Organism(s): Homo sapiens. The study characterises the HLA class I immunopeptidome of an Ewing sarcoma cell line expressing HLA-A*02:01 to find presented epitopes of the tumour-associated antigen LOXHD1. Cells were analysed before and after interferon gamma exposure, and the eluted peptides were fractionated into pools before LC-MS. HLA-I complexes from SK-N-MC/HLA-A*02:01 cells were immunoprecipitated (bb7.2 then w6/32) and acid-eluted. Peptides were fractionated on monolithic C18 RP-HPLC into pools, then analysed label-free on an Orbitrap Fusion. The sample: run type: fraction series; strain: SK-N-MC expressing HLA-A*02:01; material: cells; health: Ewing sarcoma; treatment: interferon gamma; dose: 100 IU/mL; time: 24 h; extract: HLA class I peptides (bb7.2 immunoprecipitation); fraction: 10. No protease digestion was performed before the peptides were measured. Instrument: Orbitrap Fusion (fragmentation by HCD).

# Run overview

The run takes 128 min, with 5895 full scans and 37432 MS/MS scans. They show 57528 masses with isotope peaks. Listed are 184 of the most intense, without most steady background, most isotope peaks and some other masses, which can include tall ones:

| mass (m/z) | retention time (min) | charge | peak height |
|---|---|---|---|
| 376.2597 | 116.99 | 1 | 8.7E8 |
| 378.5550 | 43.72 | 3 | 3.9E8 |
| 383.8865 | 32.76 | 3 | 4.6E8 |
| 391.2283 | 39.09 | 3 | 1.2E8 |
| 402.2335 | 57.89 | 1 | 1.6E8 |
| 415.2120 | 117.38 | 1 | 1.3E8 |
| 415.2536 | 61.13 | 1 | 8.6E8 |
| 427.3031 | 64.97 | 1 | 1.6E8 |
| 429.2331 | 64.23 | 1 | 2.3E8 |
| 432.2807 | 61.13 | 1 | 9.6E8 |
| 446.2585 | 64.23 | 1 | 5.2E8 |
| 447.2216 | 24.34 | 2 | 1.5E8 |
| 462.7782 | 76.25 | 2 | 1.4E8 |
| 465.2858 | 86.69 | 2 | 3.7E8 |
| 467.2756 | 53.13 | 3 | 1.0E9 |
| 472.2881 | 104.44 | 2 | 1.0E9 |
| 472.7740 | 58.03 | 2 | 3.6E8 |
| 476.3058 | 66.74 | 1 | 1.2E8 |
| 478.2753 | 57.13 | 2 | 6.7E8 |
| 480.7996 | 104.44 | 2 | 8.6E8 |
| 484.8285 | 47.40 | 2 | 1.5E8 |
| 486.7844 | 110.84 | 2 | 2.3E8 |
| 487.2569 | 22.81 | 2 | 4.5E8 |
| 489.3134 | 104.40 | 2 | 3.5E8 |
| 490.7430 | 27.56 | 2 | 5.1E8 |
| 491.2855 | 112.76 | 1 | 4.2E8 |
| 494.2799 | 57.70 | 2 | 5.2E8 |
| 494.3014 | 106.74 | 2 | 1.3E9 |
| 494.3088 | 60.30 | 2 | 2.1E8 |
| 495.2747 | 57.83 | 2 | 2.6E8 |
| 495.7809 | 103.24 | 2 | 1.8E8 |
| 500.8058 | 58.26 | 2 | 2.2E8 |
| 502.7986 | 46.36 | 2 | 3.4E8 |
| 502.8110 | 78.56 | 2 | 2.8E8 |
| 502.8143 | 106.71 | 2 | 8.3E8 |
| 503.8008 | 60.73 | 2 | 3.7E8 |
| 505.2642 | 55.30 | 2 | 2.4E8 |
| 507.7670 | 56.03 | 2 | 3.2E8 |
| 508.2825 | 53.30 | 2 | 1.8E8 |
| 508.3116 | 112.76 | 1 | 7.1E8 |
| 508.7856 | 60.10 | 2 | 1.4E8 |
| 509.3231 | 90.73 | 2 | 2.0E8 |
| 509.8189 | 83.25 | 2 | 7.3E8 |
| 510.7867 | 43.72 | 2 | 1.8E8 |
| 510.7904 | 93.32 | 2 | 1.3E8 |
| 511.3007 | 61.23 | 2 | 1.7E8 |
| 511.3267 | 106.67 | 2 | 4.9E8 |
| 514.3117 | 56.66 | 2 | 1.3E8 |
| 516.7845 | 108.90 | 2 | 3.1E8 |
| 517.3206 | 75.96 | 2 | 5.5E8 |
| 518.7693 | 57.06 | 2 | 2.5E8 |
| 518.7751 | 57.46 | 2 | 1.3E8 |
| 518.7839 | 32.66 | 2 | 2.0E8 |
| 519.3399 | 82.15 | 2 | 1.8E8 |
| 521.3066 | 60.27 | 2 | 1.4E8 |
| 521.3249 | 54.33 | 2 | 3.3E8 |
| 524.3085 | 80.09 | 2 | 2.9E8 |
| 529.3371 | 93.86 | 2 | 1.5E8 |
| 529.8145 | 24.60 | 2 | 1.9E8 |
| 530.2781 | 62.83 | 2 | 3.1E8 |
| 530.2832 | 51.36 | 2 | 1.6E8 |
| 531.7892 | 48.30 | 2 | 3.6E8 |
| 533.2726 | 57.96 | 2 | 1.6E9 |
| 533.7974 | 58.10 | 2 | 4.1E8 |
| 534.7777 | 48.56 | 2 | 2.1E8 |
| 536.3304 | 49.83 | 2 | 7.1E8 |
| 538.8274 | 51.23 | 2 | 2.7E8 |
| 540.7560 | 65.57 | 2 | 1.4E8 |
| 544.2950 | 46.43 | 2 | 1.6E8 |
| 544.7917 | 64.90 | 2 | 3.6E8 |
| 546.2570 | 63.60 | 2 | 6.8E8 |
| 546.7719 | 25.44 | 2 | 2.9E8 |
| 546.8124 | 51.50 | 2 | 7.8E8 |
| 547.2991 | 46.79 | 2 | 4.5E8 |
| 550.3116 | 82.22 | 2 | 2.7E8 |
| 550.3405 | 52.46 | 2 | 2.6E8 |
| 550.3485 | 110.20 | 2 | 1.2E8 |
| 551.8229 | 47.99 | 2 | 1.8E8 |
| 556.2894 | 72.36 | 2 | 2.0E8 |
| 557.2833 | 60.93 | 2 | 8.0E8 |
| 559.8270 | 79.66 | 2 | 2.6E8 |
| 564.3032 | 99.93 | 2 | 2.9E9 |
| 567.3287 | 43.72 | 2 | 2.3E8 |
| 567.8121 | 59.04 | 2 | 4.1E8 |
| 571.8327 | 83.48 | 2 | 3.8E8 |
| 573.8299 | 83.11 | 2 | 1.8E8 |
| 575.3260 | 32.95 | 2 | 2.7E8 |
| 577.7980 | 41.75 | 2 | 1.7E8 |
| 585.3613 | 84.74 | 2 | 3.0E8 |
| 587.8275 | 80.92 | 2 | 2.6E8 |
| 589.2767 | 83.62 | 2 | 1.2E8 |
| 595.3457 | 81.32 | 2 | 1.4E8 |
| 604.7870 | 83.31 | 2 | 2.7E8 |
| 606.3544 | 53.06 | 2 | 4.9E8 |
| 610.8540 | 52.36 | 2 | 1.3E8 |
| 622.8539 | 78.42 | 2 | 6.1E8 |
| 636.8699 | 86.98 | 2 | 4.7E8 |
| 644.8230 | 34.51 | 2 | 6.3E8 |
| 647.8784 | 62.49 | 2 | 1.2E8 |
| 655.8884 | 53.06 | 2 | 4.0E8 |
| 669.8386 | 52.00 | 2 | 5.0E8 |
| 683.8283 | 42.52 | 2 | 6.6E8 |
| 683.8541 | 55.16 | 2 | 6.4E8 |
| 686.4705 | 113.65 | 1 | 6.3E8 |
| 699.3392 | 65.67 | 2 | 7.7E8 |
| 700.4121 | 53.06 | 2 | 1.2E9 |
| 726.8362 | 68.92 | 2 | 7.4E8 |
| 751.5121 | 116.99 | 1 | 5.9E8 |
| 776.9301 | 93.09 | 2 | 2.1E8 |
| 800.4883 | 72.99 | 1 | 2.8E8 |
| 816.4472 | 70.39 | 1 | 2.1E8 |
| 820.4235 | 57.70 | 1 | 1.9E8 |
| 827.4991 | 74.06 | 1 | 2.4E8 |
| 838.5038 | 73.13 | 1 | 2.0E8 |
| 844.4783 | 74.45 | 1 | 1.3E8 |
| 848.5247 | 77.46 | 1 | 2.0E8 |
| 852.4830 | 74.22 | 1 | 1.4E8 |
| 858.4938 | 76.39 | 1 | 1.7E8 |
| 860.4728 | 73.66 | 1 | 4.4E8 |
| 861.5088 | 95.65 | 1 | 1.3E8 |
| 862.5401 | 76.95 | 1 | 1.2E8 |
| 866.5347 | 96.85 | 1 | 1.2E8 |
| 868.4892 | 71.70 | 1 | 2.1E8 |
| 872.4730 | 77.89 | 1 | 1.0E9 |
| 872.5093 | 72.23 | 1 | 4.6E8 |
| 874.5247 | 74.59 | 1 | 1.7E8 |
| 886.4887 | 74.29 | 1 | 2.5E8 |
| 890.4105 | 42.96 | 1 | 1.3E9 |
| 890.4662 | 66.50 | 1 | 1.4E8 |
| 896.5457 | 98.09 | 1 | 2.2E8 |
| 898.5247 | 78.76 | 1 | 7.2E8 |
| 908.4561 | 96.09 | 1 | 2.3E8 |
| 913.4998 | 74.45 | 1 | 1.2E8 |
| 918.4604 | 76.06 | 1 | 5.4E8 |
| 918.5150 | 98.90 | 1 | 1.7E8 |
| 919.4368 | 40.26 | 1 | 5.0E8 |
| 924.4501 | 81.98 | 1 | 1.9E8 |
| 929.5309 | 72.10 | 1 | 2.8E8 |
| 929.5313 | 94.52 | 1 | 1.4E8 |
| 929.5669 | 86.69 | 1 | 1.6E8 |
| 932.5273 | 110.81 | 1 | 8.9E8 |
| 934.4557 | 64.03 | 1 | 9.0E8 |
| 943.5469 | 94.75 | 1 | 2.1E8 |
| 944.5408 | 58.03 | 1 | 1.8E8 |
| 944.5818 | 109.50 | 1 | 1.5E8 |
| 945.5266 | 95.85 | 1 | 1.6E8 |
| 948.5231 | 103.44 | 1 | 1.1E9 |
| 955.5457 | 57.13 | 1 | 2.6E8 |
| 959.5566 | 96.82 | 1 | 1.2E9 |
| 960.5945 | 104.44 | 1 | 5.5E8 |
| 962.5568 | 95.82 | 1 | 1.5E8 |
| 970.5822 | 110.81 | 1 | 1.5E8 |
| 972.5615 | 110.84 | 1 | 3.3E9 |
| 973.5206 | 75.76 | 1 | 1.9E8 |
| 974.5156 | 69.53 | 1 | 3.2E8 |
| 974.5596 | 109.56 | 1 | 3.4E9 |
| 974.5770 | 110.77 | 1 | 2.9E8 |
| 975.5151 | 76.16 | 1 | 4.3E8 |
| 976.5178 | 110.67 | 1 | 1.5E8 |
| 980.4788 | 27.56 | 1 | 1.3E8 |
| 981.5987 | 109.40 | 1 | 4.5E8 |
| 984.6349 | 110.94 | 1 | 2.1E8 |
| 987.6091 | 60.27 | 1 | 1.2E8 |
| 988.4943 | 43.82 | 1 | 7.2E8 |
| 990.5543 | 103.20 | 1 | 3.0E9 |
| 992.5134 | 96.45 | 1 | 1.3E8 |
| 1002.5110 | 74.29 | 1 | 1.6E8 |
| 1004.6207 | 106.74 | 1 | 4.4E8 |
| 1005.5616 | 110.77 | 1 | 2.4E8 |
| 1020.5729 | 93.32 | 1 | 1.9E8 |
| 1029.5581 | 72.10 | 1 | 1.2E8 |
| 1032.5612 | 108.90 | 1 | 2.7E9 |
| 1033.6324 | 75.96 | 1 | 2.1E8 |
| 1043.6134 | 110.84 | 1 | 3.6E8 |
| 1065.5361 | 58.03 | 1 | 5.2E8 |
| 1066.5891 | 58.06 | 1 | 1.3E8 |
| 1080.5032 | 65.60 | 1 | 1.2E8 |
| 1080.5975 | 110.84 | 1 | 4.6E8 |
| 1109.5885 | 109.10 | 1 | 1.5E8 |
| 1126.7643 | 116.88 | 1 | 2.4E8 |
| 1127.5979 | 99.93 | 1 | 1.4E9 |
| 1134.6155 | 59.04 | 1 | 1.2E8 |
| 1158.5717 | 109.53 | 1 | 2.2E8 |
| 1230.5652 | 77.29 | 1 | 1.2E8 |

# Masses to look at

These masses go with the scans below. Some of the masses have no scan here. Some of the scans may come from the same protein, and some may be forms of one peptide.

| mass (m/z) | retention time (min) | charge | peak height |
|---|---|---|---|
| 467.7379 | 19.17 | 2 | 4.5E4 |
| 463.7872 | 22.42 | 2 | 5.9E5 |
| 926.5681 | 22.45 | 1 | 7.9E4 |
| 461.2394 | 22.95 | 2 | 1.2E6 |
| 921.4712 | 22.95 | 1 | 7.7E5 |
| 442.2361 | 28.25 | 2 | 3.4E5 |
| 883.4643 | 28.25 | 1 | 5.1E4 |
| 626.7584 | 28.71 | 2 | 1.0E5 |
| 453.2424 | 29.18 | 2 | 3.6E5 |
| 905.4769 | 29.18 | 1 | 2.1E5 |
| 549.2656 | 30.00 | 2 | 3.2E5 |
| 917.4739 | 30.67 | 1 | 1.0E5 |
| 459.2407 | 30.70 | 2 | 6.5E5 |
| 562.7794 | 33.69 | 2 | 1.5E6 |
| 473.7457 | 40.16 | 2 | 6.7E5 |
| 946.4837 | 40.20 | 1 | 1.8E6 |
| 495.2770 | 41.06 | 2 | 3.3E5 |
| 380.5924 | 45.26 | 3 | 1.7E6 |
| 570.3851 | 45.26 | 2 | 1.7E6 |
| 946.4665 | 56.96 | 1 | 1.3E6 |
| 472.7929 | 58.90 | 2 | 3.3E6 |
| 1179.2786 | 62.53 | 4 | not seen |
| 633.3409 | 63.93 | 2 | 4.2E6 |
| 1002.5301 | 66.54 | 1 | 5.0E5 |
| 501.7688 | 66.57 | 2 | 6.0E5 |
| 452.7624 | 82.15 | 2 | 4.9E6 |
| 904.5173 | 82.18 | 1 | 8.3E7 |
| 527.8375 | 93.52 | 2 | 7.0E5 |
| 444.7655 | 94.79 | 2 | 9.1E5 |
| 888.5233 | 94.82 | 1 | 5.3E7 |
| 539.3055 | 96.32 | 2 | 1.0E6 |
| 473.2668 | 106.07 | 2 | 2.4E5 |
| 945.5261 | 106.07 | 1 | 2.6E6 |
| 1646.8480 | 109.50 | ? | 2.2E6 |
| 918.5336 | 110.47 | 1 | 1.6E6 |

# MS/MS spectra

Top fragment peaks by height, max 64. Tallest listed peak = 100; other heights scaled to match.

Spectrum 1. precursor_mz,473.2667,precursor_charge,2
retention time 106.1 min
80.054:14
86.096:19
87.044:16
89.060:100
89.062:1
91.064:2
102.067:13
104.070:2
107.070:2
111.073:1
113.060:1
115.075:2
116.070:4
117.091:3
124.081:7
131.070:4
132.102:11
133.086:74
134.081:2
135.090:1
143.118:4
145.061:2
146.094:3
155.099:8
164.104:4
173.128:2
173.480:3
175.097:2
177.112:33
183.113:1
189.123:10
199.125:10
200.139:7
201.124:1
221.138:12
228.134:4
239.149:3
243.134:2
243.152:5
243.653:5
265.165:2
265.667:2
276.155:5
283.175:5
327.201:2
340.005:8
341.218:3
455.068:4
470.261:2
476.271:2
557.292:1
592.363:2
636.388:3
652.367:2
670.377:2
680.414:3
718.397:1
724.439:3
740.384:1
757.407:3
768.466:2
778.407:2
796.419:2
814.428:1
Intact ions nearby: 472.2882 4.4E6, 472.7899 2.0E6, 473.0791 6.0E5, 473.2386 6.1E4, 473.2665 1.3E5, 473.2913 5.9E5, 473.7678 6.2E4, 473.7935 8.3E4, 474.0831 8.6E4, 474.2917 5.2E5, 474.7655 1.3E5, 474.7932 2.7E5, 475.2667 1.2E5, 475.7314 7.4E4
Fragment ions: 86.096 imm L/I, 132.102 y1, 189.123 y2, 200.139 a2, 228.134 b2, 276.155 y3, 341.218 b3, 470.261 b4, 476.271 y5, 557.292 b5, 652.367 b6-H2O, 670.377 b6, 718.397 y7, 740.384 b7-NH3, 757.407 b7, 796.419 b8-H2O, 814.428 b8
Best candidate: NLLESLSGL (99%)
From: Nischarin (NISCH, Q9Y2I1)

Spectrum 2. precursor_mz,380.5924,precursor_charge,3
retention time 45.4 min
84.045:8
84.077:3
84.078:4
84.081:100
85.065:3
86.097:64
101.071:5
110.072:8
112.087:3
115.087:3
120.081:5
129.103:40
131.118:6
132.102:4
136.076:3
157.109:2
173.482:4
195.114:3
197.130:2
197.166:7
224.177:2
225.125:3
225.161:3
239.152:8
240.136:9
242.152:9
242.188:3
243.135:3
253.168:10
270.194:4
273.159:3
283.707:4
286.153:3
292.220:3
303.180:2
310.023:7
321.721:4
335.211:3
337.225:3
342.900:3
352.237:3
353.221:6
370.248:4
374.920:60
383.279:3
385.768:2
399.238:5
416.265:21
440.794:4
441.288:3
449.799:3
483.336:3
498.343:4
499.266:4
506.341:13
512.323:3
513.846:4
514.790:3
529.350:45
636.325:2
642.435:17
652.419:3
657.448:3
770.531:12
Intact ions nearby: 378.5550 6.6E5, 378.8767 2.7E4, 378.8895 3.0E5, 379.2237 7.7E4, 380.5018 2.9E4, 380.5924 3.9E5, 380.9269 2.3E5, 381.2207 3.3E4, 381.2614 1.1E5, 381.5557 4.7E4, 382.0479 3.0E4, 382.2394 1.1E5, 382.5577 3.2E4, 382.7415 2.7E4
Fragment ions: 84.045 imm Q-NH3, 84.081 imm K-NH3, 86.097 imm L/I, 101.071 imm Q, 112.087 imm R-NH3, 132.102 y1, 224.177 b2-H2O, 225.161 b2-NH3, 242.152 y2-H2O, 242.188 b2, 243.135 y2-NH3, 270.194 internal-LR, 321.721 y5^2+, 352.237 b3-H2O, 353.221 b3-NH3, 370.248 b3, 374.920 precursor-NH3^3+, 383.279 internal-ILR, 385.768 y6^2+, 399.238 y3-NH3, 416.265 y3, 441.288 y7-NH3^2+, 449.799 y7^2+, 483.336 internal-LQKI, 498.343 b4, 506.341 y8^2+, 512.323 y4-NH3, 529.350 y4, 642.435 y5, 770.531 y6
Best candidate: KLQKILRQL (99%)
From: COP9 signalosome complex subunit 2 (COPS2, P61201)

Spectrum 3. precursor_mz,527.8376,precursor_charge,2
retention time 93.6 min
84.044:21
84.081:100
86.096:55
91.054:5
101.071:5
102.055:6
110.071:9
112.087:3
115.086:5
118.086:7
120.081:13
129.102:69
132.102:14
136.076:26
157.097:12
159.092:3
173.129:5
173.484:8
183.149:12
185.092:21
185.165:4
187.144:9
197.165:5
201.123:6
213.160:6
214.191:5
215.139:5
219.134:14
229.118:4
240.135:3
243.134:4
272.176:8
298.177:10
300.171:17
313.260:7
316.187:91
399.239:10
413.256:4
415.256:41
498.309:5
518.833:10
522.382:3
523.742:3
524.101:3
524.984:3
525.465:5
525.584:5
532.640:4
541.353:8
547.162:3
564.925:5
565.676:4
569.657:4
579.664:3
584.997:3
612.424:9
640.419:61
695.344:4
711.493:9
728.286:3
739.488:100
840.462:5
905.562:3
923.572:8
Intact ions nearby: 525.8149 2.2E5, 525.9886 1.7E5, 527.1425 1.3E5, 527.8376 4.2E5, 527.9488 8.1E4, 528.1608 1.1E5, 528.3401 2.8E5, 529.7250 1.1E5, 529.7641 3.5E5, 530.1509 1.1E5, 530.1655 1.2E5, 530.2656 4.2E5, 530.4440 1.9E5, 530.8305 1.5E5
Fragment ions: 84.081 imm K-NH3, 86.096 imm L/I, 132.102 y1, 157.097 internal-PS-CO, 159.092 imm W, 185.092 internal-PS, 185.165 internal-LV-CO, 201.123 y2-H2O, 213.160 internal-LV, 214.191 a2, 219.134 y2, 272.176 internal-IW-CO, 298.177 y3-H2O, 300.171 internal-IW, 316.187 y3, 399.239 internal-WLV, 413.256 internal-IWL, 415.256 y4, 498.309 internal-WLVV, 518.833 precursor-H2O^2+, 541.353 b4, 612.424 a5, 640.419 b5, 711.493 a6, 739.488 b6, 905.562 b8-H2O, 923.572 b8
Best candidate: KIWLVVPSL (99%)
From: Kelch domain-containing protein 10 (KLHDC10, Q6PID8)

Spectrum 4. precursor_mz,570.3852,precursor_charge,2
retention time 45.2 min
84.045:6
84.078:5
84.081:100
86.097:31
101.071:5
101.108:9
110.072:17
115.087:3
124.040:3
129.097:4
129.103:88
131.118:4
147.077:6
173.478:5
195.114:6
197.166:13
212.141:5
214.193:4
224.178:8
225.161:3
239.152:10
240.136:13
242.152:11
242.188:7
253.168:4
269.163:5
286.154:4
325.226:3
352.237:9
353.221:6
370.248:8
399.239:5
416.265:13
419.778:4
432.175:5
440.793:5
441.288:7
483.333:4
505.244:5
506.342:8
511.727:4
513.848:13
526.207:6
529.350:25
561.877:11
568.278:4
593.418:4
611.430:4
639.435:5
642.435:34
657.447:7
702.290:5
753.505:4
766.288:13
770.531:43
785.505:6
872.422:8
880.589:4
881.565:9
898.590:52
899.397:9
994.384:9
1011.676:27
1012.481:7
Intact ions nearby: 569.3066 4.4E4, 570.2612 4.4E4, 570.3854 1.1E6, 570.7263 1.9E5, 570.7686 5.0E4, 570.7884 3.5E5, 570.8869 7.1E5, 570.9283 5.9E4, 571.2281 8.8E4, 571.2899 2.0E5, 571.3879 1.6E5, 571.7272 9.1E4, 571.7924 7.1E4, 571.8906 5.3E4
The same neutral mass as scan 2, at another charge and at about the same time. Recurring here: scan 2's b2, b3, y3, y4, y5, y6 and y8^2+.
Fragment ions: 84.045 imm Q-NH3, 84.081 imm K-NH3, 86.097 imm L/I, 101.071 imm Q, 101.108 a1, 214.193 a2, 224.178 b2-H2O, 225.161 b2-NH3, 242.152 y2-H2O, 242.188 b2, 352.237 b3-H2O, 353.221 b3-NH3, 370.248 b3, 399.239 y3-NH3, 416.265 y3, 441.288 y7-NH3^2+, 483.333 internal-LQKI, 506.342 y8^2+, 529.350 y4, 561.877 precursor-NH3^2+, 593.418 b5-H2O, 611.430 b5, 642.435 y5, 753.505 y6-NH3, 770.531 y6, 881.565 y7-NH3, 898.590 y7, 1011.676 y8
Best candidate: KLQKILRQL (99%)
From: COP9 signalosome complex subunit 2 (COPS2, P61201)

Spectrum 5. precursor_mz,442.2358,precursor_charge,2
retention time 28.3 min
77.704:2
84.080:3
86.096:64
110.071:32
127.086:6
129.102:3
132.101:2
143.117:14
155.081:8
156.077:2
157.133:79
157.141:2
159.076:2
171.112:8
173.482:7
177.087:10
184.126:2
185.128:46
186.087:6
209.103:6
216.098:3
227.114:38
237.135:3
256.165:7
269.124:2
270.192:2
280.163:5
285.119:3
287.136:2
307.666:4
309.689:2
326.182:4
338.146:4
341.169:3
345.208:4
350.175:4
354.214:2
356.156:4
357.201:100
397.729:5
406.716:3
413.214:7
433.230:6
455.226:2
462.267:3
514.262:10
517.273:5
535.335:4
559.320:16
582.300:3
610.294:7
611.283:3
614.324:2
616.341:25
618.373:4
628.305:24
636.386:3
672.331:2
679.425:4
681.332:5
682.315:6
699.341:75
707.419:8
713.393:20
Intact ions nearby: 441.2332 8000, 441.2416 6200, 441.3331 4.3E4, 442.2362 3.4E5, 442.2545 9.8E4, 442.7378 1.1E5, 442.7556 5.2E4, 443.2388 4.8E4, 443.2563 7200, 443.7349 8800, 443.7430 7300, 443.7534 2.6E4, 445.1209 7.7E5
Fragment ions: 86.096 imm L/I, 110.071 imm H, 157.133 a2, 185.128 b2, 186.087 internal-AN, 209.103 y2-H2O, 216.098 internal-NT, 227.114 y2, 237.135 internal-VH, 256.165 b3, 269.124 internal-ANT-H2O, 287.136 internal-ANT, 326.182 y3, 341.169 y7-H2O^2+, 350.175 y7^2+, 406.716 y8^2+, 413.214 y4, 433.230 precursor-H2O^2+, 514.262 y5, 610.294 y6-H2O, 611.283 y6-NH3, 628.305 y6, 681.332 y7-H2O, 682.315 y7-NH3, 699.341 y7
Best candidate: ALANTSVHA (99%)
From: Transcription factor COE1 (EBF1, Q9UH73)

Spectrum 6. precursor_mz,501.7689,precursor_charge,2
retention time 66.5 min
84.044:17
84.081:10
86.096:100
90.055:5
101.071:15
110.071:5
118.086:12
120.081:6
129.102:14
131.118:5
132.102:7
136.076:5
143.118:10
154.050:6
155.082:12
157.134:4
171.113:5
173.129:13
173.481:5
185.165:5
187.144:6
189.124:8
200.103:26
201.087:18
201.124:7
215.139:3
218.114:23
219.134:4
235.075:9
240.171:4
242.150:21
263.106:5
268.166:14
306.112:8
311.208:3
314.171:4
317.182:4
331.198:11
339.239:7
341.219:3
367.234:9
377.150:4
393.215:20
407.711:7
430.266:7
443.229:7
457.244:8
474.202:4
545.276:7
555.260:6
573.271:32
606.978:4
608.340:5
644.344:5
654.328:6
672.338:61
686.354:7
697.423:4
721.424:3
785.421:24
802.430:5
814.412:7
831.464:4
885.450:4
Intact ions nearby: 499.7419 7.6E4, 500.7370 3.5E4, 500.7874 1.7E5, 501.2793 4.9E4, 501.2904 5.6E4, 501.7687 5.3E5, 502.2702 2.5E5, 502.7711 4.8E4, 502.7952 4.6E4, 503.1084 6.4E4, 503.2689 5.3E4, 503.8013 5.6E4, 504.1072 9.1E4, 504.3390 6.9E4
Fragment ions: 84.044 imm Q-NH3, 86.096 imm L/I, 90.055 y1, 101.071 imm Q, 143.118 internal-GL-CO, 155.082 internal-PG, 171.113 internal-GL, 200.103 y2-H2O, 201.087 y2-NH3, 218.114 y2, 235.075 b2, 242.150 internal-IQ, 268.166 internal-PGL, 306.112 b3, 314.171 y3-NH3, 331.198 y3, 341.219 internal-VIQ, 367.234 internal-PGLV, 430.266 y4, 545.276 a6, 555.260 b6-H2O, 573.271 b6, 608.340 b7-CH4SO, 644.344 a7, 654.328 b7-H2O, 672.338 b7, 697.423 y7, 721.424 b8-CH4SO, 785.421 b8
Best candidate: SM(ox)APGLVIQA (99%)
From: Erlin-2 (ERLIN2, O94905)

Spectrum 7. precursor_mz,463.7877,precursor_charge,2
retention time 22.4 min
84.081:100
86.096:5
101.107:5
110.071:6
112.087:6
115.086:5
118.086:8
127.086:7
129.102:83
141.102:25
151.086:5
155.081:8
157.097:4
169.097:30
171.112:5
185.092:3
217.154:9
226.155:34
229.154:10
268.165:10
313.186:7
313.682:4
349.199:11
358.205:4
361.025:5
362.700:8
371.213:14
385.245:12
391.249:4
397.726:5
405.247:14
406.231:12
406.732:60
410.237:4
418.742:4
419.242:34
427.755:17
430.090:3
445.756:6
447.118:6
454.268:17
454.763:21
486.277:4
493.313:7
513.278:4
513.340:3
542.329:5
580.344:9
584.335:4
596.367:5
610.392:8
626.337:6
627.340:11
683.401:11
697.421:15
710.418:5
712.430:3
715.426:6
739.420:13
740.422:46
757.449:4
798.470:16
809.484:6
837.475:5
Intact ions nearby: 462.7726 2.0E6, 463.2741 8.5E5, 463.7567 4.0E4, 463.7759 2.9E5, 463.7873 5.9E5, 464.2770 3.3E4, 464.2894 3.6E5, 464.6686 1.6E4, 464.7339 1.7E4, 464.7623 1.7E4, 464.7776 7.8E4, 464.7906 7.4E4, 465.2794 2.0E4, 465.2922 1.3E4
Fragment ions: 84.081 imm K-NH3, 101.107 a1, 118.086 y1, 217.154 y2, 385.245 y4, 405.247 b8^2+, 513.340 y5, 542.329 b5, 610.392 y6, 697.421 y7, 710.418 b7, 798.470 y8, 809.484 b8
Best candidate: KTSPKPAVV (90%)
From: Methionine--tRNA ligase, cytoplasmic (MARS1, P56192)

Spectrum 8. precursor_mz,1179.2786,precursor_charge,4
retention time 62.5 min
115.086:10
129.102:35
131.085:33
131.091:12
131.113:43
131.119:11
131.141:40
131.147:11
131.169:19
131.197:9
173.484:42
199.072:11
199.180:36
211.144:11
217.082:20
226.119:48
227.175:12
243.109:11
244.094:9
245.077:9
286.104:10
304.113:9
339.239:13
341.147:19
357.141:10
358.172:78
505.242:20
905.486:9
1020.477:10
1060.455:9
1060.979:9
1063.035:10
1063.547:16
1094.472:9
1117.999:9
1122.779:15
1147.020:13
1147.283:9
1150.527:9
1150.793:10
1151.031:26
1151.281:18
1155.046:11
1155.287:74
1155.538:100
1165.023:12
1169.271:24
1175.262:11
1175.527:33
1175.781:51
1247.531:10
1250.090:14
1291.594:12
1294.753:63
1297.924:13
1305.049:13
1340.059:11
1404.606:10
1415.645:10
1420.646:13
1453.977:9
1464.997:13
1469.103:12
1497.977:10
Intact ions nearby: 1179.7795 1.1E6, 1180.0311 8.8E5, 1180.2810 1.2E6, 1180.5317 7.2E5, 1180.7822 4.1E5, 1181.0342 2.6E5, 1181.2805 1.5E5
Fragment ions: nothing assigned
Best candidate: unidentified

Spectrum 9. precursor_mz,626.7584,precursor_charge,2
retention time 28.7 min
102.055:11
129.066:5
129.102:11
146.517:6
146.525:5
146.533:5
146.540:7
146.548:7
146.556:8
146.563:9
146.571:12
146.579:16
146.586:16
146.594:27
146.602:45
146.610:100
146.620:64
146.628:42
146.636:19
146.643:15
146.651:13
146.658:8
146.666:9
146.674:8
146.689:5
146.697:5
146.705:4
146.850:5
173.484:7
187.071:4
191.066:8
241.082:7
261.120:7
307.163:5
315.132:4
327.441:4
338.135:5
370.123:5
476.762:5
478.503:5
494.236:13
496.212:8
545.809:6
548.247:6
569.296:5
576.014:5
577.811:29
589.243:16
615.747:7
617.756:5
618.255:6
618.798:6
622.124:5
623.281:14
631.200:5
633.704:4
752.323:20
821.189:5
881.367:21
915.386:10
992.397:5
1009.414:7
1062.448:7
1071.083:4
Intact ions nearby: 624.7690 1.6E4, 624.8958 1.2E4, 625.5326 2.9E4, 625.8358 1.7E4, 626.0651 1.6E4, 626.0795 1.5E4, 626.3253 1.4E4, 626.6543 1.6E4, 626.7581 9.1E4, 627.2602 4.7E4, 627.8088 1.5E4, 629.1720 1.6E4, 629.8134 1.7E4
Fragment ions: 102.055 imm E, 191.066 y2, 338.135 y3, 494.236 y4, 496.212 y8-H2O^2+, 589.243 b10^2+, 617.756 precursor-H2O^2+, 618.255 precursor-H2O^2+ 13C, 623.281 y5, 752.323 y6, 881.367 y7, 915.386 b8, 992.397 y8-NH3, 1009.414 y8, 1062.448 b9
Best candidate: GGEQEEERFDG (99%)
From: Nuclear migration protein nudC (NUDC, Q9Y266)

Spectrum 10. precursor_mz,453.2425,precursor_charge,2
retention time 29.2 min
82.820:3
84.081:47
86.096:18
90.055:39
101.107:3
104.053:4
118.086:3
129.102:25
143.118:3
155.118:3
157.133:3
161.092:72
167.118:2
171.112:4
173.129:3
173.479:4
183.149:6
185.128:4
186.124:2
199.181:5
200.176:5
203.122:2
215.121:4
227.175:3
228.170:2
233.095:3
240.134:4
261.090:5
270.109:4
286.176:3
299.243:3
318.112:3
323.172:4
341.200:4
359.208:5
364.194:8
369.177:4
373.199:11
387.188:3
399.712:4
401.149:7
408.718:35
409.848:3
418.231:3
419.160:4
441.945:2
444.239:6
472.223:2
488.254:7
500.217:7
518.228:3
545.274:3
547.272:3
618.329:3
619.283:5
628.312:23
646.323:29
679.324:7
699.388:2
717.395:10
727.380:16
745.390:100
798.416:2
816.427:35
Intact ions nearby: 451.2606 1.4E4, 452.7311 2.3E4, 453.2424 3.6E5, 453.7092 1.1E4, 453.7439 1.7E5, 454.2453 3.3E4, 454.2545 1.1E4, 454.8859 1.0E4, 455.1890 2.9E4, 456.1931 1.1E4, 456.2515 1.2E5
Fragment ions: 84.081 imm K-NH3, 90.055 y1, 101.107 a1, 104.053 imm M, 143.118 internal-VA-CO, 161.092 y2, 171.112 internal-VA, 200.176 a2, 228.170 b2, 233.095 internal-ME-CO, 261.090 internal-ME, 318.112 internal-MEG, 341.200 b3-H2O, 359.208 b3, 364.194 b7-H2O^2+, 373.199 b7^2+, 387.188 internal-EGTV, 399.712 b8-H2O^2+, 408.718 b8^2+, 418.231 y5, 419.160 internal-MEGT, 444.239 precursor-H2O^2+, 488.254 b4, 545.274 b5, 547.272 y6, 618.329 a6, 628.312 b6-H2O, 646.323 b6, 717.395 a7, 727.380 b7-H2O, 745.390 b7, 798.416 b8-H2O, 816.427 b8
Best candidate: KVMEGTVAA (99%)
From: Tyrosine-protein kinase CSK (CSK, P41240)

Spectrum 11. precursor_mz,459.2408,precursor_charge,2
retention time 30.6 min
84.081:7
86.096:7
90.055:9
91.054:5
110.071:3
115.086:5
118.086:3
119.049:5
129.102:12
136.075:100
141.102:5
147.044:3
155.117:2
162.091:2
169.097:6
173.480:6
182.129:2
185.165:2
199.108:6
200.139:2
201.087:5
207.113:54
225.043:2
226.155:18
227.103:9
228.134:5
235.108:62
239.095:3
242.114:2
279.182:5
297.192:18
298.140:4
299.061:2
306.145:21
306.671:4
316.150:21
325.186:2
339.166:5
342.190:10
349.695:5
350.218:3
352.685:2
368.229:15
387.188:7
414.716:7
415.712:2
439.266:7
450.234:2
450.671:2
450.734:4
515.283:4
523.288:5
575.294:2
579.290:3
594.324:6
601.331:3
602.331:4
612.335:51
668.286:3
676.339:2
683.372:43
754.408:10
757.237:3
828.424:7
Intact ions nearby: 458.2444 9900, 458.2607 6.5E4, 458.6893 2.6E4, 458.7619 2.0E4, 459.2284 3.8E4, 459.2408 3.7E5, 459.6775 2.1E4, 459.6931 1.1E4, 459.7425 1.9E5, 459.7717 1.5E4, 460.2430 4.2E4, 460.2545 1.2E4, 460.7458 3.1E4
Fragment ions: 84.081 imm K-NH3, 90.055 y1, 136.075 imm Y, 141.102 internal-AP-CO, 169.097 internal-AP, 199.108 internal-PE-CO, 200.139 internal-KA, 201.087 y2-H2O, 207.113 a2, 226.155 internal-PK, 227.103 internal-PE, 235.108 b2, 297.192 internal-APK, 298.140 y3-H2O, 306.145 b3, 306.671 y6^2+, 316.150 y3, 342.190 y7^2+, 368.229 internal-AAPK, 387.188 y4, 414.716 b8^2+, 450.234 precursor-H2O^2+, 515.283 y5, 523.288 internal-PKAPE, 594.324 y6-H2O, 602.331 b6, 612.335 y6, 683.372 y7, 754.408 y8, 828.424 b8
Best candidate: YAAPKAPEA (99%)
From: Nuclear receptor subfamily 0 group B member 1 (NR0B1, P51843)

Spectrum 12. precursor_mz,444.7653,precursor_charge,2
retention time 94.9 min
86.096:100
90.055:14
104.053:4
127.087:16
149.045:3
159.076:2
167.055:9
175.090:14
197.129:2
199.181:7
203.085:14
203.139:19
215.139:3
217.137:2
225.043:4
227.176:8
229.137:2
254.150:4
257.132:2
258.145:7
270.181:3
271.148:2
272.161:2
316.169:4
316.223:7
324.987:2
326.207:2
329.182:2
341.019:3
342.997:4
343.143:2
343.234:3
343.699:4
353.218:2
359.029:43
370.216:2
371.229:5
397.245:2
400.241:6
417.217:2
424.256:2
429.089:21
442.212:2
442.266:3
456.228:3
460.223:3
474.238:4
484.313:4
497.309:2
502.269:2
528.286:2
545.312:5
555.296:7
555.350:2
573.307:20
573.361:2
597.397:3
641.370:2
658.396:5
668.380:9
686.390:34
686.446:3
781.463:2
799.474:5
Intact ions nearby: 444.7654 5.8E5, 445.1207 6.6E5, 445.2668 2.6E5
Fragment ions: 86.096 imm L/I, 90.055 y1, 104.053 imm M, 159.076 internal-TG, 175.090 a2, 197.129 internal-LT-H2O, 199.181 internal-LL-CO, 203.085 b2, 203.139 y2, 215.139 internal-LT, 227.176 internal-LL, 254.150 internal-LTG-H2O, 258.145 internal-TGV, 270.181 internal-GVL, 272.161 internal-LTG, 316.169 b3, 316.223 y3, 371.229 internal-LTGV, 417.217 b4, 456.228 b5-H2O, 474.238 b5, 545.312 a6, 555.296 b6-H2O, 555.350 y6-H2O, 573.307 b6, 573.361 y6, 658.396 a7, 668.380 b7-H2O, 686.390 b7, 686.446 y7, 781.463 b8-H2O, 799.474 b8
Best candidate: AMLTGVLLA (99%)
From: eIF5-mimic protein 2 (BZW1, Q7L1Q6)

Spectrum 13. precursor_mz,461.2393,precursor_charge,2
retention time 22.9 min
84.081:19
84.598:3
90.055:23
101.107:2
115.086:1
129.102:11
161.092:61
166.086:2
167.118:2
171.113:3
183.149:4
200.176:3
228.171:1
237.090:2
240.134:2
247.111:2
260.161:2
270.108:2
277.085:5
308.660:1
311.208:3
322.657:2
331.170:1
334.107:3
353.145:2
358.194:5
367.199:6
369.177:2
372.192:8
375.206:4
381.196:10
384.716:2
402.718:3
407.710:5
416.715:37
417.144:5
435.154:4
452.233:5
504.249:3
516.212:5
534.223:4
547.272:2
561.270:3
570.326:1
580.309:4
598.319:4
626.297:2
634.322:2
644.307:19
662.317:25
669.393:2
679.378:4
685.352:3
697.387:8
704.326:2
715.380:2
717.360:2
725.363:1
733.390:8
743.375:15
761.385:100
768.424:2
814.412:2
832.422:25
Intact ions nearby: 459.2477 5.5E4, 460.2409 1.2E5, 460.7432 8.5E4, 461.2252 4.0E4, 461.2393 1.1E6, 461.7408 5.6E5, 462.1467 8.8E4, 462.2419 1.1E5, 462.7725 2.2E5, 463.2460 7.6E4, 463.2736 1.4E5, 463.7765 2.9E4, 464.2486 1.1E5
Relative to scan 10, the neutral mass is about 15.99 Da heavier. The peaks in common include that scan's b2, y1, y2 and y6. Shifted by that mass: scan 10's b3 to 375.206, b4 to 504.249, b5 to 561.270, b6 to 662.317, b7 to 761.385.
Fragment ions: 84.081 imm K-NH3, 90.055 y1, 101.107 a1, 161.092 y2, 171.113 internal-VA, 200.176 a2, 228.171 b2, 247.111 internal-VM(ox), 260.161 y3, 277.085 internal-M(ox)E, 311.208 b3-CH4SO, 322.657 b6-H2O^2+, 334.107 internal-M(ox)EG, 372.192 b7-H2O^2+, 375.206 b3, 381.196 b7^2+, 407.710 b8-H2O^2+, 416.715 b8^2+, 435.154 internal-M(ox)EGT, 452.233 precursor-H2O^2+, 504.249 b4, 547.272 y6, 561.270 b5, 598.319 b6-CH4SO, 634.322 a6, 644.307 b6-H2O, 662.317 b6, 697.387 b7-CH4SO, 733.390 a7, 743.375 b7-H2O, 761.385 b7, 768.424 b8-CH4SO, 814.412 b8-H2O, 832.422 b8
Best candidate: KVM(ox)EGTVAA (99%)
From: Tyrosine-protein kinase CSK (CSK, P41240)

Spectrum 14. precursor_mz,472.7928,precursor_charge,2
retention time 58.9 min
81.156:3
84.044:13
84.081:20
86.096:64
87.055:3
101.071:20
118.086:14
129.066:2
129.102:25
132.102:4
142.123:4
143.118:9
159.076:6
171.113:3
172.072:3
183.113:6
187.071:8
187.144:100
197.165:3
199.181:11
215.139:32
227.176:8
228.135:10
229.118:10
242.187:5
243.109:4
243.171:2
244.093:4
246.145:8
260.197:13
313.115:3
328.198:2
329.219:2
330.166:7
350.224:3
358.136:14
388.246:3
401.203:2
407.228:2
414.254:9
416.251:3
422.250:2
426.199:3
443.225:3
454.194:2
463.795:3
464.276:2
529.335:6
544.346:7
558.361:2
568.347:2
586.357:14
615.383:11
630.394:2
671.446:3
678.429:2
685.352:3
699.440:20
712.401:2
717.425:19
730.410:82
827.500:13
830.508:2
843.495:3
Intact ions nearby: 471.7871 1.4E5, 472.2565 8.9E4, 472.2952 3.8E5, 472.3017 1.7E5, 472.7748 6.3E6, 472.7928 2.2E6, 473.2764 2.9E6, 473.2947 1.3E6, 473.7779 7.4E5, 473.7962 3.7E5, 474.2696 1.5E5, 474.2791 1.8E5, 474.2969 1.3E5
Fragment ions: 84.044 imm Q-NH3, 84.081 imm K-NH3, 86.096 imm L/I, 101.071 imm Q, 118.086 y1, 228.135 y2-H2O, 229.118 y2-NH3, 242.187 b2, 246.145 y2, 329.219 b3, 350.224 b7^2+, 414.254 b8^2+, 416.251 b4, 464.276 precursor-NH3^2+, 529.335 b5, 558.361 a6, 568.347 b6-H2O, 586.357 b6, 671.446 a7, 699.440 b7, 827.500 b8
Best candidate: KLSSIGIQV (99%)
From: Disks large-associated protein 4 (DLGAP4, Q9Y2H0)
Probable second peptide in the scan: TLDAGNIKL (2+), giving 132.102 y1, 215.139 b2, 260.197 y2, 330.166 b3, 401.203 b4, 544.346 y5, 615.383 y6, 685.352 b7, 730.410 y7, 843.495 y8

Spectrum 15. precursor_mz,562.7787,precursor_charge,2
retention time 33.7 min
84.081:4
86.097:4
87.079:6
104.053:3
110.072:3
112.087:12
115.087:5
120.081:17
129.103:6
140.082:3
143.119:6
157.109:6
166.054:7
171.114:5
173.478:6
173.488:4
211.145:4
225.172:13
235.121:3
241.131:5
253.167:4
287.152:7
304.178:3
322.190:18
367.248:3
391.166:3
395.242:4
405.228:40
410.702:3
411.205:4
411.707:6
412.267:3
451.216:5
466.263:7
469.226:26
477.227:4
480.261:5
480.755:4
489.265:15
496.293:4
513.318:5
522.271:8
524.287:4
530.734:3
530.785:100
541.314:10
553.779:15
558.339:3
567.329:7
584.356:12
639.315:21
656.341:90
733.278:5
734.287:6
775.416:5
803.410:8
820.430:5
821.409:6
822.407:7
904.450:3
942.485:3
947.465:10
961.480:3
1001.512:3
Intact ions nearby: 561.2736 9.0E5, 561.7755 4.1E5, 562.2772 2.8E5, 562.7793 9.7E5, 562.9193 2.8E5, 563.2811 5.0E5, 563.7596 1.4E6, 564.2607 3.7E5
Fragment ions: 86.097 imm L/I, 104.053 imm M, 112.087 imm R-NH3, 120.081 imm F, 166.054 y1, 253.167 b2-NH3, 395.242 b4-NH3, 405.228 y3-CH4SO, 412.267 b4, 451.216 y3-H2O, 469.226 y3, 480.261 b8^2+, 513.318 a5, 524.287 b5-NH3, 530.785 precursor-CH4SO^2+, 541.314 b5, 553.779 precursor-H2O^2+, 639.315 b6-NH3, 656.341 b6, 775.416 a7, 803.410 b7, 942.485 b8-NH3
Best candidate: RLAAEDFRM(ox) (99%)
From: Keratin, type I cytoskeletal 12 (KRT12, Q99456) (or a close relative), a common contaminant

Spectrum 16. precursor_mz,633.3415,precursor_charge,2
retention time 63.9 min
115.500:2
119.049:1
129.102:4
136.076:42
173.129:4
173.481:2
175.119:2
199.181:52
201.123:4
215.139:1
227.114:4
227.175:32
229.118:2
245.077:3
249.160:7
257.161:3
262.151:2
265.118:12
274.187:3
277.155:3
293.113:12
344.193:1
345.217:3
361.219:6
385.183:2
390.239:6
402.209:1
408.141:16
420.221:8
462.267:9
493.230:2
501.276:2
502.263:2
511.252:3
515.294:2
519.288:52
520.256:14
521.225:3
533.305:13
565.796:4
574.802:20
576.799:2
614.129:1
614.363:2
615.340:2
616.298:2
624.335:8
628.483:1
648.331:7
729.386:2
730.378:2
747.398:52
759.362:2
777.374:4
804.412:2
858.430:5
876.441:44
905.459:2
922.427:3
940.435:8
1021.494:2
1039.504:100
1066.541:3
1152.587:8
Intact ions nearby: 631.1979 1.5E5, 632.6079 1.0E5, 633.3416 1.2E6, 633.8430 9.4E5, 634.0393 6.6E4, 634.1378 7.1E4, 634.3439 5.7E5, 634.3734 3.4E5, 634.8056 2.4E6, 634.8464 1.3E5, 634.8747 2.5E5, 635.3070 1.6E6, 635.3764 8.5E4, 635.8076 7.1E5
Fragment ions: 136.076 imm Y, 199.181 a2, 201.123 internal-DI-CO, 227.175 b2, 229.118 internal-DI, 245.077 internal-ED, 249.160 internal-LY-CO, 257.161 y2-NH3, 265.118 internal-YE-CO, 274.187 y2, 277.155 internal-LY, 293.113 internal-YE, 344.193 y3-NH3, 361.219 y3, 390.239 b3, 402.209 internal-GTSR, 408.141 internal-YED, 462.267 y4, 501.276 b4-H2O, 502.263 y5-NH3, 511.252 y9-H2O^2+, 520.256 y9^2+, 521.225 internal-LYED, 565.796 b10-H2O^2+, 574.802 b10^2+, 576.799 y10^2+, 614.363 y6-H2O, 615.340 y6-NH3, 616.298 b5-H2O, 624.335 precursor-H2O^2+, 729.386 b6-H2O, 730.378 y7-NH3, 747.398 b6, 804.412 b7, 858.430 y8-H2O, 876.441 y8, 905.459 b8, 1021.494 y9-H2O, 1039.504 y9, 1152.587 y10
Best candidate: LLYEDIGTSRV (99%)
From: Transmembrane protein adipocyte-associated 1 (TPRA1, Q86W33)

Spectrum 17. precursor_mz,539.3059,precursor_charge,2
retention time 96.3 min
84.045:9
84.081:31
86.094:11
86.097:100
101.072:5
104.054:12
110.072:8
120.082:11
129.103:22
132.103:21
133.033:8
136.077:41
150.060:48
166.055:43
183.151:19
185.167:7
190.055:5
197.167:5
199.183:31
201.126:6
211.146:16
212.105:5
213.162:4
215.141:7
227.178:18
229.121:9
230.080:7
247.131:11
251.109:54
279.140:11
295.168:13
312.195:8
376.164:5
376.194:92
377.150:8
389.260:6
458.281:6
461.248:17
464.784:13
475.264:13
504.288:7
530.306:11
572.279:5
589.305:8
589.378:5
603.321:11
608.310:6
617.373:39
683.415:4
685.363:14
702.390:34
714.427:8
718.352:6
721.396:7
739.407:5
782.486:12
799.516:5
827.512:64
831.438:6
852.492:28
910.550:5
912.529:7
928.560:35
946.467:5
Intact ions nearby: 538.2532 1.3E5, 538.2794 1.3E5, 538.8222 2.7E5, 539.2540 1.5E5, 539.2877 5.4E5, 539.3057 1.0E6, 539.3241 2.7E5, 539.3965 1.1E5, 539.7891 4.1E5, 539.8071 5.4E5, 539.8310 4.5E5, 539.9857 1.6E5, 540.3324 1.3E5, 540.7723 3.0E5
Fragment ions: 84.081 imm K-NH3, 86.097 imm L/I, 104.054 imm M, 120.082 imm F, 150.060 y1, 251.109 y2, 312.195 internal-PIT, 376.194 internal-LFD, 389.260 b3, 461.248 y4, 464.784 b8^2+, 504.288 b4, 530.306 precursor-H2O^2+, 589.378 a5, 617.373 b5, 714.427 b6, 799.516 a7, 827.512 b7, 910.550 b8-H2O, 928.560 b8
Best candidate: KLFDLPITM (99%)
From: Dynein axonemal heavy chain 10 (DNAH10, Q8IVF4)

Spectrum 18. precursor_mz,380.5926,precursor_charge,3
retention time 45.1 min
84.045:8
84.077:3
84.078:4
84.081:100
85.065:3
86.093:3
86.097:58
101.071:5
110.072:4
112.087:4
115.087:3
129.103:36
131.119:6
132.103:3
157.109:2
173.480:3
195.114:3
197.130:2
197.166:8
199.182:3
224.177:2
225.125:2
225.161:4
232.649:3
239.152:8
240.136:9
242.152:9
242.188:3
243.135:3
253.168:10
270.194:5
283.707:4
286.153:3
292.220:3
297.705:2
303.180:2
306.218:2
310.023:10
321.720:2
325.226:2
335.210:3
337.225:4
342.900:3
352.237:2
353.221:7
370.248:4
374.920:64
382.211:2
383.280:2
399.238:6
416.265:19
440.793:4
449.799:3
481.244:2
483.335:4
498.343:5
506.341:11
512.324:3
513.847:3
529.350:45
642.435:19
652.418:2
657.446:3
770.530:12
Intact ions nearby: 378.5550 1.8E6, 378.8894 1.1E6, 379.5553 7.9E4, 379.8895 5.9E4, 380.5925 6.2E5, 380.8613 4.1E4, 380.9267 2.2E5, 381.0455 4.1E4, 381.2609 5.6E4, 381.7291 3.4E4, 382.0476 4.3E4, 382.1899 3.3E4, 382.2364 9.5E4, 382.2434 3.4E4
Same neutral mass as scan 4, in a different charge state and at about the same time. Shared peaks include scan 4's b2, b3, y3, y4, y5, y6 and y8^2+.
Fragment ions: 84.045 imm Q-NH3, 84.081 imm K-NH3, 86.097 imm L/I, 101.071 imm Q, 112.087 imm R-NH3, 132.103 y1, 224.177 b2-H2O, 225.161 b2-NH3, 242.152 y2-H2O, 242.188 b2, 243.135 y2-NH3, 270.194 internal-LR, 297.705 b5-NH3^2+, 306.218 b5^2+, 321.720 y5^2+, 352.237 b3-H2O, 353.221 b3-NH3, 370.248 b3, 374.920 precursor-NH3^3+, 383.280 internal-ILR, 399.238 y3-NH3, 416.265 y3, 449.799 y7^2+, 483.335 internal-LQKI, 498.343 b4, 506.341 y8^2+, 512.324 y4-NH3, 529.350 y4, 642.435 y5, 770.530 y6
Best candidate: KLQKILRQL (99%)
From: COP9 signalosome complex subunit 2 (COPS2, P61201)

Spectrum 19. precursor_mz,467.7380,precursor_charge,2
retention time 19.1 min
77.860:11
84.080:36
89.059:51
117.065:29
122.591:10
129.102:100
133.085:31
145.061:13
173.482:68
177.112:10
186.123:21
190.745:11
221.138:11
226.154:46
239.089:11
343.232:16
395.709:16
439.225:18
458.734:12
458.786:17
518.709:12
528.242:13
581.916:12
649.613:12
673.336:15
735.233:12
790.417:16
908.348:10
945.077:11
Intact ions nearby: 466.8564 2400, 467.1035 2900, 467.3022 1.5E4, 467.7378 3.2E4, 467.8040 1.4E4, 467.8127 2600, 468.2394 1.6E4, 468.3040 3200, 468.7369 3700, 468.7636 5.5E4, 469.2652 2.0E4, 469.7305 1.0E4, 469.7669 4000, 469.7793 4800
Fragment ions: nothing assigned
Best candidate: no reliable match

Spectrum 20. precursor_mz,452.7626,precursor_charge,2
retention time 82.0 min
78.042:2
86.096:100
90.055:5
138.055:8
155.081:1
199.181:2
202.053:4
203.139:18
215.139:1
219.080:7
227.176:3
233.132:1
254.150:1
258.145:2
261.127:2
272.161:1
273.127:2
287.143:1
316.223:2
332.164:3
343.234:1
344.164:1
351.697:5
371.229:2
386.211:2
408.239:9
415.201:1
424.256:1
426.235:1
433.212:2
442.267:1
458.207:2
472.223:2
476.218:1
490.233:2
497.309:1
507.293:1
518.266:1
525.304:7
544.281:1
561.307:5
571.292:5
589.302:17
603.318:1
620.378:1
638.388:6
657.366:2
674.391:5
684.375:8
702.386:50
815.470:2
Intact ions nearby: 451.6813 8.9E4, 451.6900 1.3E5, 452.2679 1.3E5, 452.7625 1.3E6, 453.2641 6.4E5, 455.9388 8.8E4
Relative to scan 12, the neutral mass is about 15.99 Da heavier. Shared peaks include that scan's y1, y2 and y3. Moved by the same mass: scan 12's b2 to 219.080, b3 to 332.164, b4 to 433.212, b5 to 490.233, b6 to 589.302.
Fragment ions: 86.096 imm L/I, 90.055 y1, 155.081 b2-CH4SO, 199.181 internal-LL-CO, 203.139 y2, 215.139 internal-LT, 219.080 b2, 227.176 internal-LL, 233.132 internal-M(ox)L-CO, 254.150 internal-LTG-H2O, 258.145 internal-TGV, 261.127 internal-M(ox)L, 272.161 internal-LTG, 316.223 y3, 332.164 b3, 371.229 internal-LTGV, 415.201 b4-H2O, 426.235 b5-CH4SO, 433.212 b4, 472.223 b5-H2O, 490.233 b5, 525.304 b6-CH4SO, 561.307 a6, 571.292 b6-H2O, 589.302 b6, 638.388 b7-CH4SO, 674.391 a7, 684.375 b7-H2O, 702.386 b7, 815.470 b8
Best candidate: AM(ox)LTGVLLA (99%)
From: eIF5-mimic protein 2 (BZW1, Q7L1Q6)

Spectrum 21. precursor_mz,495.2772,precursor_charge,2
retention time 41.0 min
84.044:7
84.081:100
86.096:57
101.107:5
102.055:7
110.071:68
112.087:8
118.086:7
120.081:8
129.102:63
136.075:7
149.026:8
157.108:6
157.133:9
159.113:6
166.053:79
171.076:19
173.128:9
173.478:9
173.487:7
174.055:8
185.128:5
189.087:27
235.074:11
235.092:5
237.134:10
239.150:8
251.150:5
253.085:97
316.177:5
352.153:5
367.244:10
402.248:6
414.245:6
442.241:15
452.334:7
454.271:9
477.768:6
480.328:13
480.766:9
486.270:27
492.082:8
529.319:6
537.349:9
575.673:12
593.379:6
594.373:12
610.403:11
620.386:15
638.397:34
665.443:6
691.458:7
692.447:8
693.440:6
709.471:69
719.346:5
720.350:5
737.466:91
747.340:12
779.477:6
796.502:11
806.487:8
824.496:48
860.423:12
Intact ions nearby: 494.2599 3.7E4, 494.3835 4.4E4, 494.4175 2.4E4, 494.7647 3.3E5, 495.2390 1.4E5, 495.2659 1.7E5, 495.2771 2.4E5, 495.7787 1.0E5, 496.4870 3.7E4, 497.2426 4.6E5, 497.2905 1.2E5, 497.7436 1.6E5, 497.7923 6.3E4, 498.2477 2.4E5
Fragment ions: 86.096 imm L/I, 102.055 y1-CH4SO, 112.087 imm R-NH3, 166.053 y1, 189.087 y2-CH4SO, 235.074 y2-H2O, 237.134 b2-NH3, 253.085 y2, 352.153 y3, 367.244 b3, 452.334 a4, 480.328 b4, 486.270 precursor-H2O^2+, 537.349 b5, 610.403 a6, 620.386 b6-H2O, 638.397 b6, 709.471 a7, 737.466 b7, 796.502 a8, 806.487 b8-H2O, 824.496 b8
Best candidate: RPIIGTVSM(ox) (99%)
From: Nuclear receptor subfamily 0 group B member 1 (NR0B1, P51843)

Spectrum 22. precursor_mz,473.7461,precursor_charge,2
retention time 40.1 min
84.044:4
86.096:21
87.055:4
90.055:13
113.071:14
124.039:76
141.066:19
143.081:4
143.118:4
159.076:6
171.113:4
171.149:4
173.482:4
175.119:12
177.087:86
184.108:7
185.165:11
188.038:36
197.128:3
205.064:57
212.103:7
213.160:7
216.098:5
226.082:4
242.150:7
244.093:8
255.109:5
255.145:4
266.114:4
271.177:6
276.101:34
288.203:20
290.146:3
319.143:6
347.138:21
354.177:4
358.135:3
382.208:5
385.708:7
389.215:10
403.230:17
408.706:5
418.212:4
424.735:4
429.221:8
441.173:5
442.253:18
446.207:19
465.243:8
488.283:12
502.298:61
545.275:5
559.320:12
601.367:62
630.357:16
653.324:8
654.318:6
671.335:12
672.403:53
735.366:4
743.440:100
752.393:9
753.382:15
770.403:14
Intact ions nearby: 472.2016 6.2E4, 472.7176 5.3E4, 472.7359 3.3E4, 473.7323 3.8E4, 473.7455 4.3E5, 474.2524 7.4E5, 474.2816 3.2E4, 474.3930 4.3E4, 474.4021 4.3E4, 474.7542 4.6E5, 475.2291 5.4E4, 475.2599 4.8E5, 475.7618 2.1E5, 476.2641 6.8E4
Fragment ions: 84.044 imm E-H2O, 86.096 imm L/I, 87.055 imm N, 90.055 y1, 159.076 y2-H2O, 177.087 y2, 185.165 a2, 213.160 b2, 358.135 internal-NEN, 653.324 b6-H2O, 671.335 b6, 752.393 b7-H2O, 753.382 b7-NH3, 770.403 b7
Best candidate: VLNENTVSA (99%)
From: EH domain-binding protein 1 (EHBP1, Q8NDI1)
Probable second peptide in the scan: GM(ox)AAVVDRI (2+), giving 205.064 b2, 276.101 b3, 288.203 y2, 347.138 b4, 403.230 y3, 446.207 b5, 502.298 y4, 545.275 b6, 601.367 y5, 672.403 y6, 743.440 y7

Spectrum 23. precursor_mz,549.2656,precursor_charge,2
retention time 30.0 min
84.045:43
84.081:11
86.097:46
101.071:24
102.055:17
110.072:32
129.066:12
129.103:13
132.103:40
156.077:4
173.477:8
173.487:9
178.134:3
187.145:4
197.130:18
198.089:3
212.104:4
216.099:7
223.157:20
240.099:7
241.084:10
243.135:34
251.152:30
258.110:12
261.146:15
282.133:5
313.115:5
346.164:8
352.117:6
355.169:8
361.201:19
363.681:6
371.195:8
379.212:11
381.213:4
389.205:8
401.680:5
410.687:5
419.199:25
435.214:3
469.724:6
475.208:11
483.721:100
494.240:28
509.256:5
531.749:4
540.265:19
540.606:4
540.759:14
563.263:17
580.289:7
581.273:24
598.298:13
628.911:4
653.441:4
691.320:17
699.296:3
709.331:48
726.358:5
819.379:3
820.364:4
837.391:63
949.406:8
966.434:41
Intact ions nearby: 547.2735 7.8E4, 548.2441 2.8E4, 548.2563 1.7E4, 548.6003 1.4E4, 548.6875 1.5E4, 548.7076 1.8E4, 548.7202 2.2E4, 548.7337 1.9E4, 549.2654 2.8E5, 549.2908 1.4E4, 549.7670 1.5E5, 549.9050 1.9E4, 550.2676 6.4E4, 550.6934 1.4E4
Fragment ions: 84.045 imm E-H2O, 86.097 imm L/I, 101.071 imm Q, 102.055 imm E, 110.072 imm H, 132.103 y1, 198.089 internal-SQ-H2O, 216.099 internal-SQ, 223.157 a2, 240.099 internal-QE-H2O, 243.135 y2-H2O, 251.152 b2, 258.110 internal-QE, 261.146 y2, 282.133 b5-H2O^2+, 346.164 b6-H2O^2+, 355.169 b6^2+, 361.201 b3-H2O, 371.195 y3-H2O, 379.212 b3, 389.205 y3, 410.687 b7-NH3^2+, 419.199 b7^2+, 475.208 b8-NH3^2+, 483.721 b8^2+, 494.240 b4, 540.265 precursor-H2O^2+, 540.759 precursor-NH3^2+, 563.263 b5-H2O, 581.273 b5, 691.320 b6-H2O, 709.331 b6, 819.379 b7-H2O, 820.364 b7-NH3, 837.391 b7, 949.406 b8-NH3, 966.434 b8
Best candidate: HLQDSQQEI (99%)
From: Epidermal growth factor receptor substrate 15 (EPS15, P42566)

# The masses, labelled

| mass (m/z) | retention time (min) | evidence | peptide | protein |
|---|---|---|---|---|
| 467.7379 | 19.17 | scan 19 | not assigned | - |
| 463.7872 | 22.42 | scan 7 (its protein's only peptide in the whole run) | KTSPKPAVV | MARS1 (rests on one peptide) |
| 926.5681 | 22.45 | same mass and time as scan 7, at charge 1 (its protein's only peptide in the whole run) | KTSPKPAVV | MARS1 (rests on one peptide) |
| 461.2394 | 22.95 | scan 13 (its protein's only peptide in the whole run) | KVM(ox)EGTVAA | CSK (rests on one peptide) |
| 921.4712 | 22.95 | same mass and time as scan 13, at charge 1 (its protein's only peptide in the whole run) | KVM(ox)EGTVAA | CSK (rests on one peptide) |
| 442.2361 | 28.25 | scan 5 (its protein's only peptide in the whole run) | ALANTSVHA | EBF1 (rests on one peptide) |
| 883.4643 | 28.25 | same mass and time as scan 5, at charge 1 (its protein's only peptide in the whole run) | ALANTSVHA | EBF1 (rests on one peptide) |
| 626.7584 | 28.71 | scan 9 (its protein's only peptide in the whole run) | GGEQEEERFDG | NUDC (rests on one peptide) |
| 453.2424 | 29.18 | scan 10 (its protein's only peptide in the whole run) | KVMEGTVAA | CSK (rests on one peptide) |
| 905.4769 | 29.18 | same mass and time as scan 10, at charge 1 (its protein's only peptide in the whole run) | KVMEGTVAA | CSK (rests on one peptide) |
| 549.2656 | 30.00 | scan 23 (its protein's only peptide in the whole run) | HLQDSQQEI | EPS15 (rests on one peptide) |
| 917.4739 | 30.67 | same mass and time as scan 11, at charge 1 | YAAPKAPEA | NR0B1 |
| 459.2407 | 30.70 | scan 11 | YAAPKAPEA | NR0B1 |
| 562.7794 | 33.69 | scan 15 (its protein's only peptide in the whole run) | RLAAEDFRM(ox) | KRT12 (or a close relative), a contaminant (rests on one peptide) |
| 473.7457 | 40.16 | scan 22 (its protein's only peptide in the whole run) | VLNENTVSA | EHBP1 (rests on one peptide) |
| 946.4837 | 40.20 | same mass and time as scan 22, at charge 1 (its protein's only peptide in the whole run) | VLNENTVSA | EHBP1 (rests on one peptide) |
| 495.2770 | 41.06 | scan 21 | RPIIGTVSM(ox) | NR0B1 |
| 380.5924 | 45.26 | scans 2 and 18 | KLQKILRQL | COPS2 |
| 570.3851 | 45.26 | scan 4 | KLQKILRQL | COPS2 |
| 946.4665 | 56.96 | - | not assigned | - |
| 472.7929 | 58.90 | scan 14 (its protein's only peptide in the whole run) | KLSSIGIQV | DLGAP4 (rests on one peptide) |
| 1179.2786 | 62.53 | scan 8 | not assigned | - |
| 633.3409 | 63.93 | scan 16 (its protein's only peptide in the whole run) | LLYEDIGTSRV | TPRA1 (rests on one peptide) |
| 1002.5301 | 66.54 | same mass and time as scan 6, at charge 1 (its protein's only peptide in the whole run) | SM(ox)APGLVIQA | ERLIN2 (rests on one peptide) |
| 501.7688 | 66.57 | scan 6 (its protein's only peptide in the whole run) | SM(ox)APGLVIQA | ERLIN2 (rests on one peptide) |
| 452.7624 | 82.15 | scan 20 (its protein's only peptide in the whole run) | AM(ox)LTGVLLA | BZW1 (rests on one peptide) |
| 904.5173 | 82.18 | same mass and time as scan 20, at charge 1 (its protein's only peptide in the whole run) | AM(ox)LTGVLLA | BZW1 (rests on one peptide) |
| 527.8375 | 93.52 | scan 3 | KIWLVVPSL | KLHDC10 |
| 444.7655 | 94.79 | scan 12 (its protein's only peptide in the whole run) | AMLTGVLLA | BZW1 (rests on one peptide) |
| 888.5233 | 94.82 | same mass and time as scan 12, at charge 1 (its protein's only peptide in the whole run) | AMLTGVLLA | BZW1 (rests on one peptide) |
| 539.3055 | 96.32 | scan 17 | KLFDLPITM | DNAH10 |
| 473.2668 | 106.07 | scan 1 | NLLESLSGL | NISCH |
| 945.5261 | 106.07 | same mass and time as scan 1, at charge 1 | NLLESLSGL | NISCH |
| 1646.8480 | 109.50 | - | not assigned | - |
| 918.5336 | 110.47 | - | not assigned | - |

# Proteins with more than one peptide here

- Scans 11 and 21: 2 peptides of Nuclear receptor subfamily 0 group B member 1 (NR0B1, P51843). These scans cover residues 91-99 and 450-458 of its 470 residues.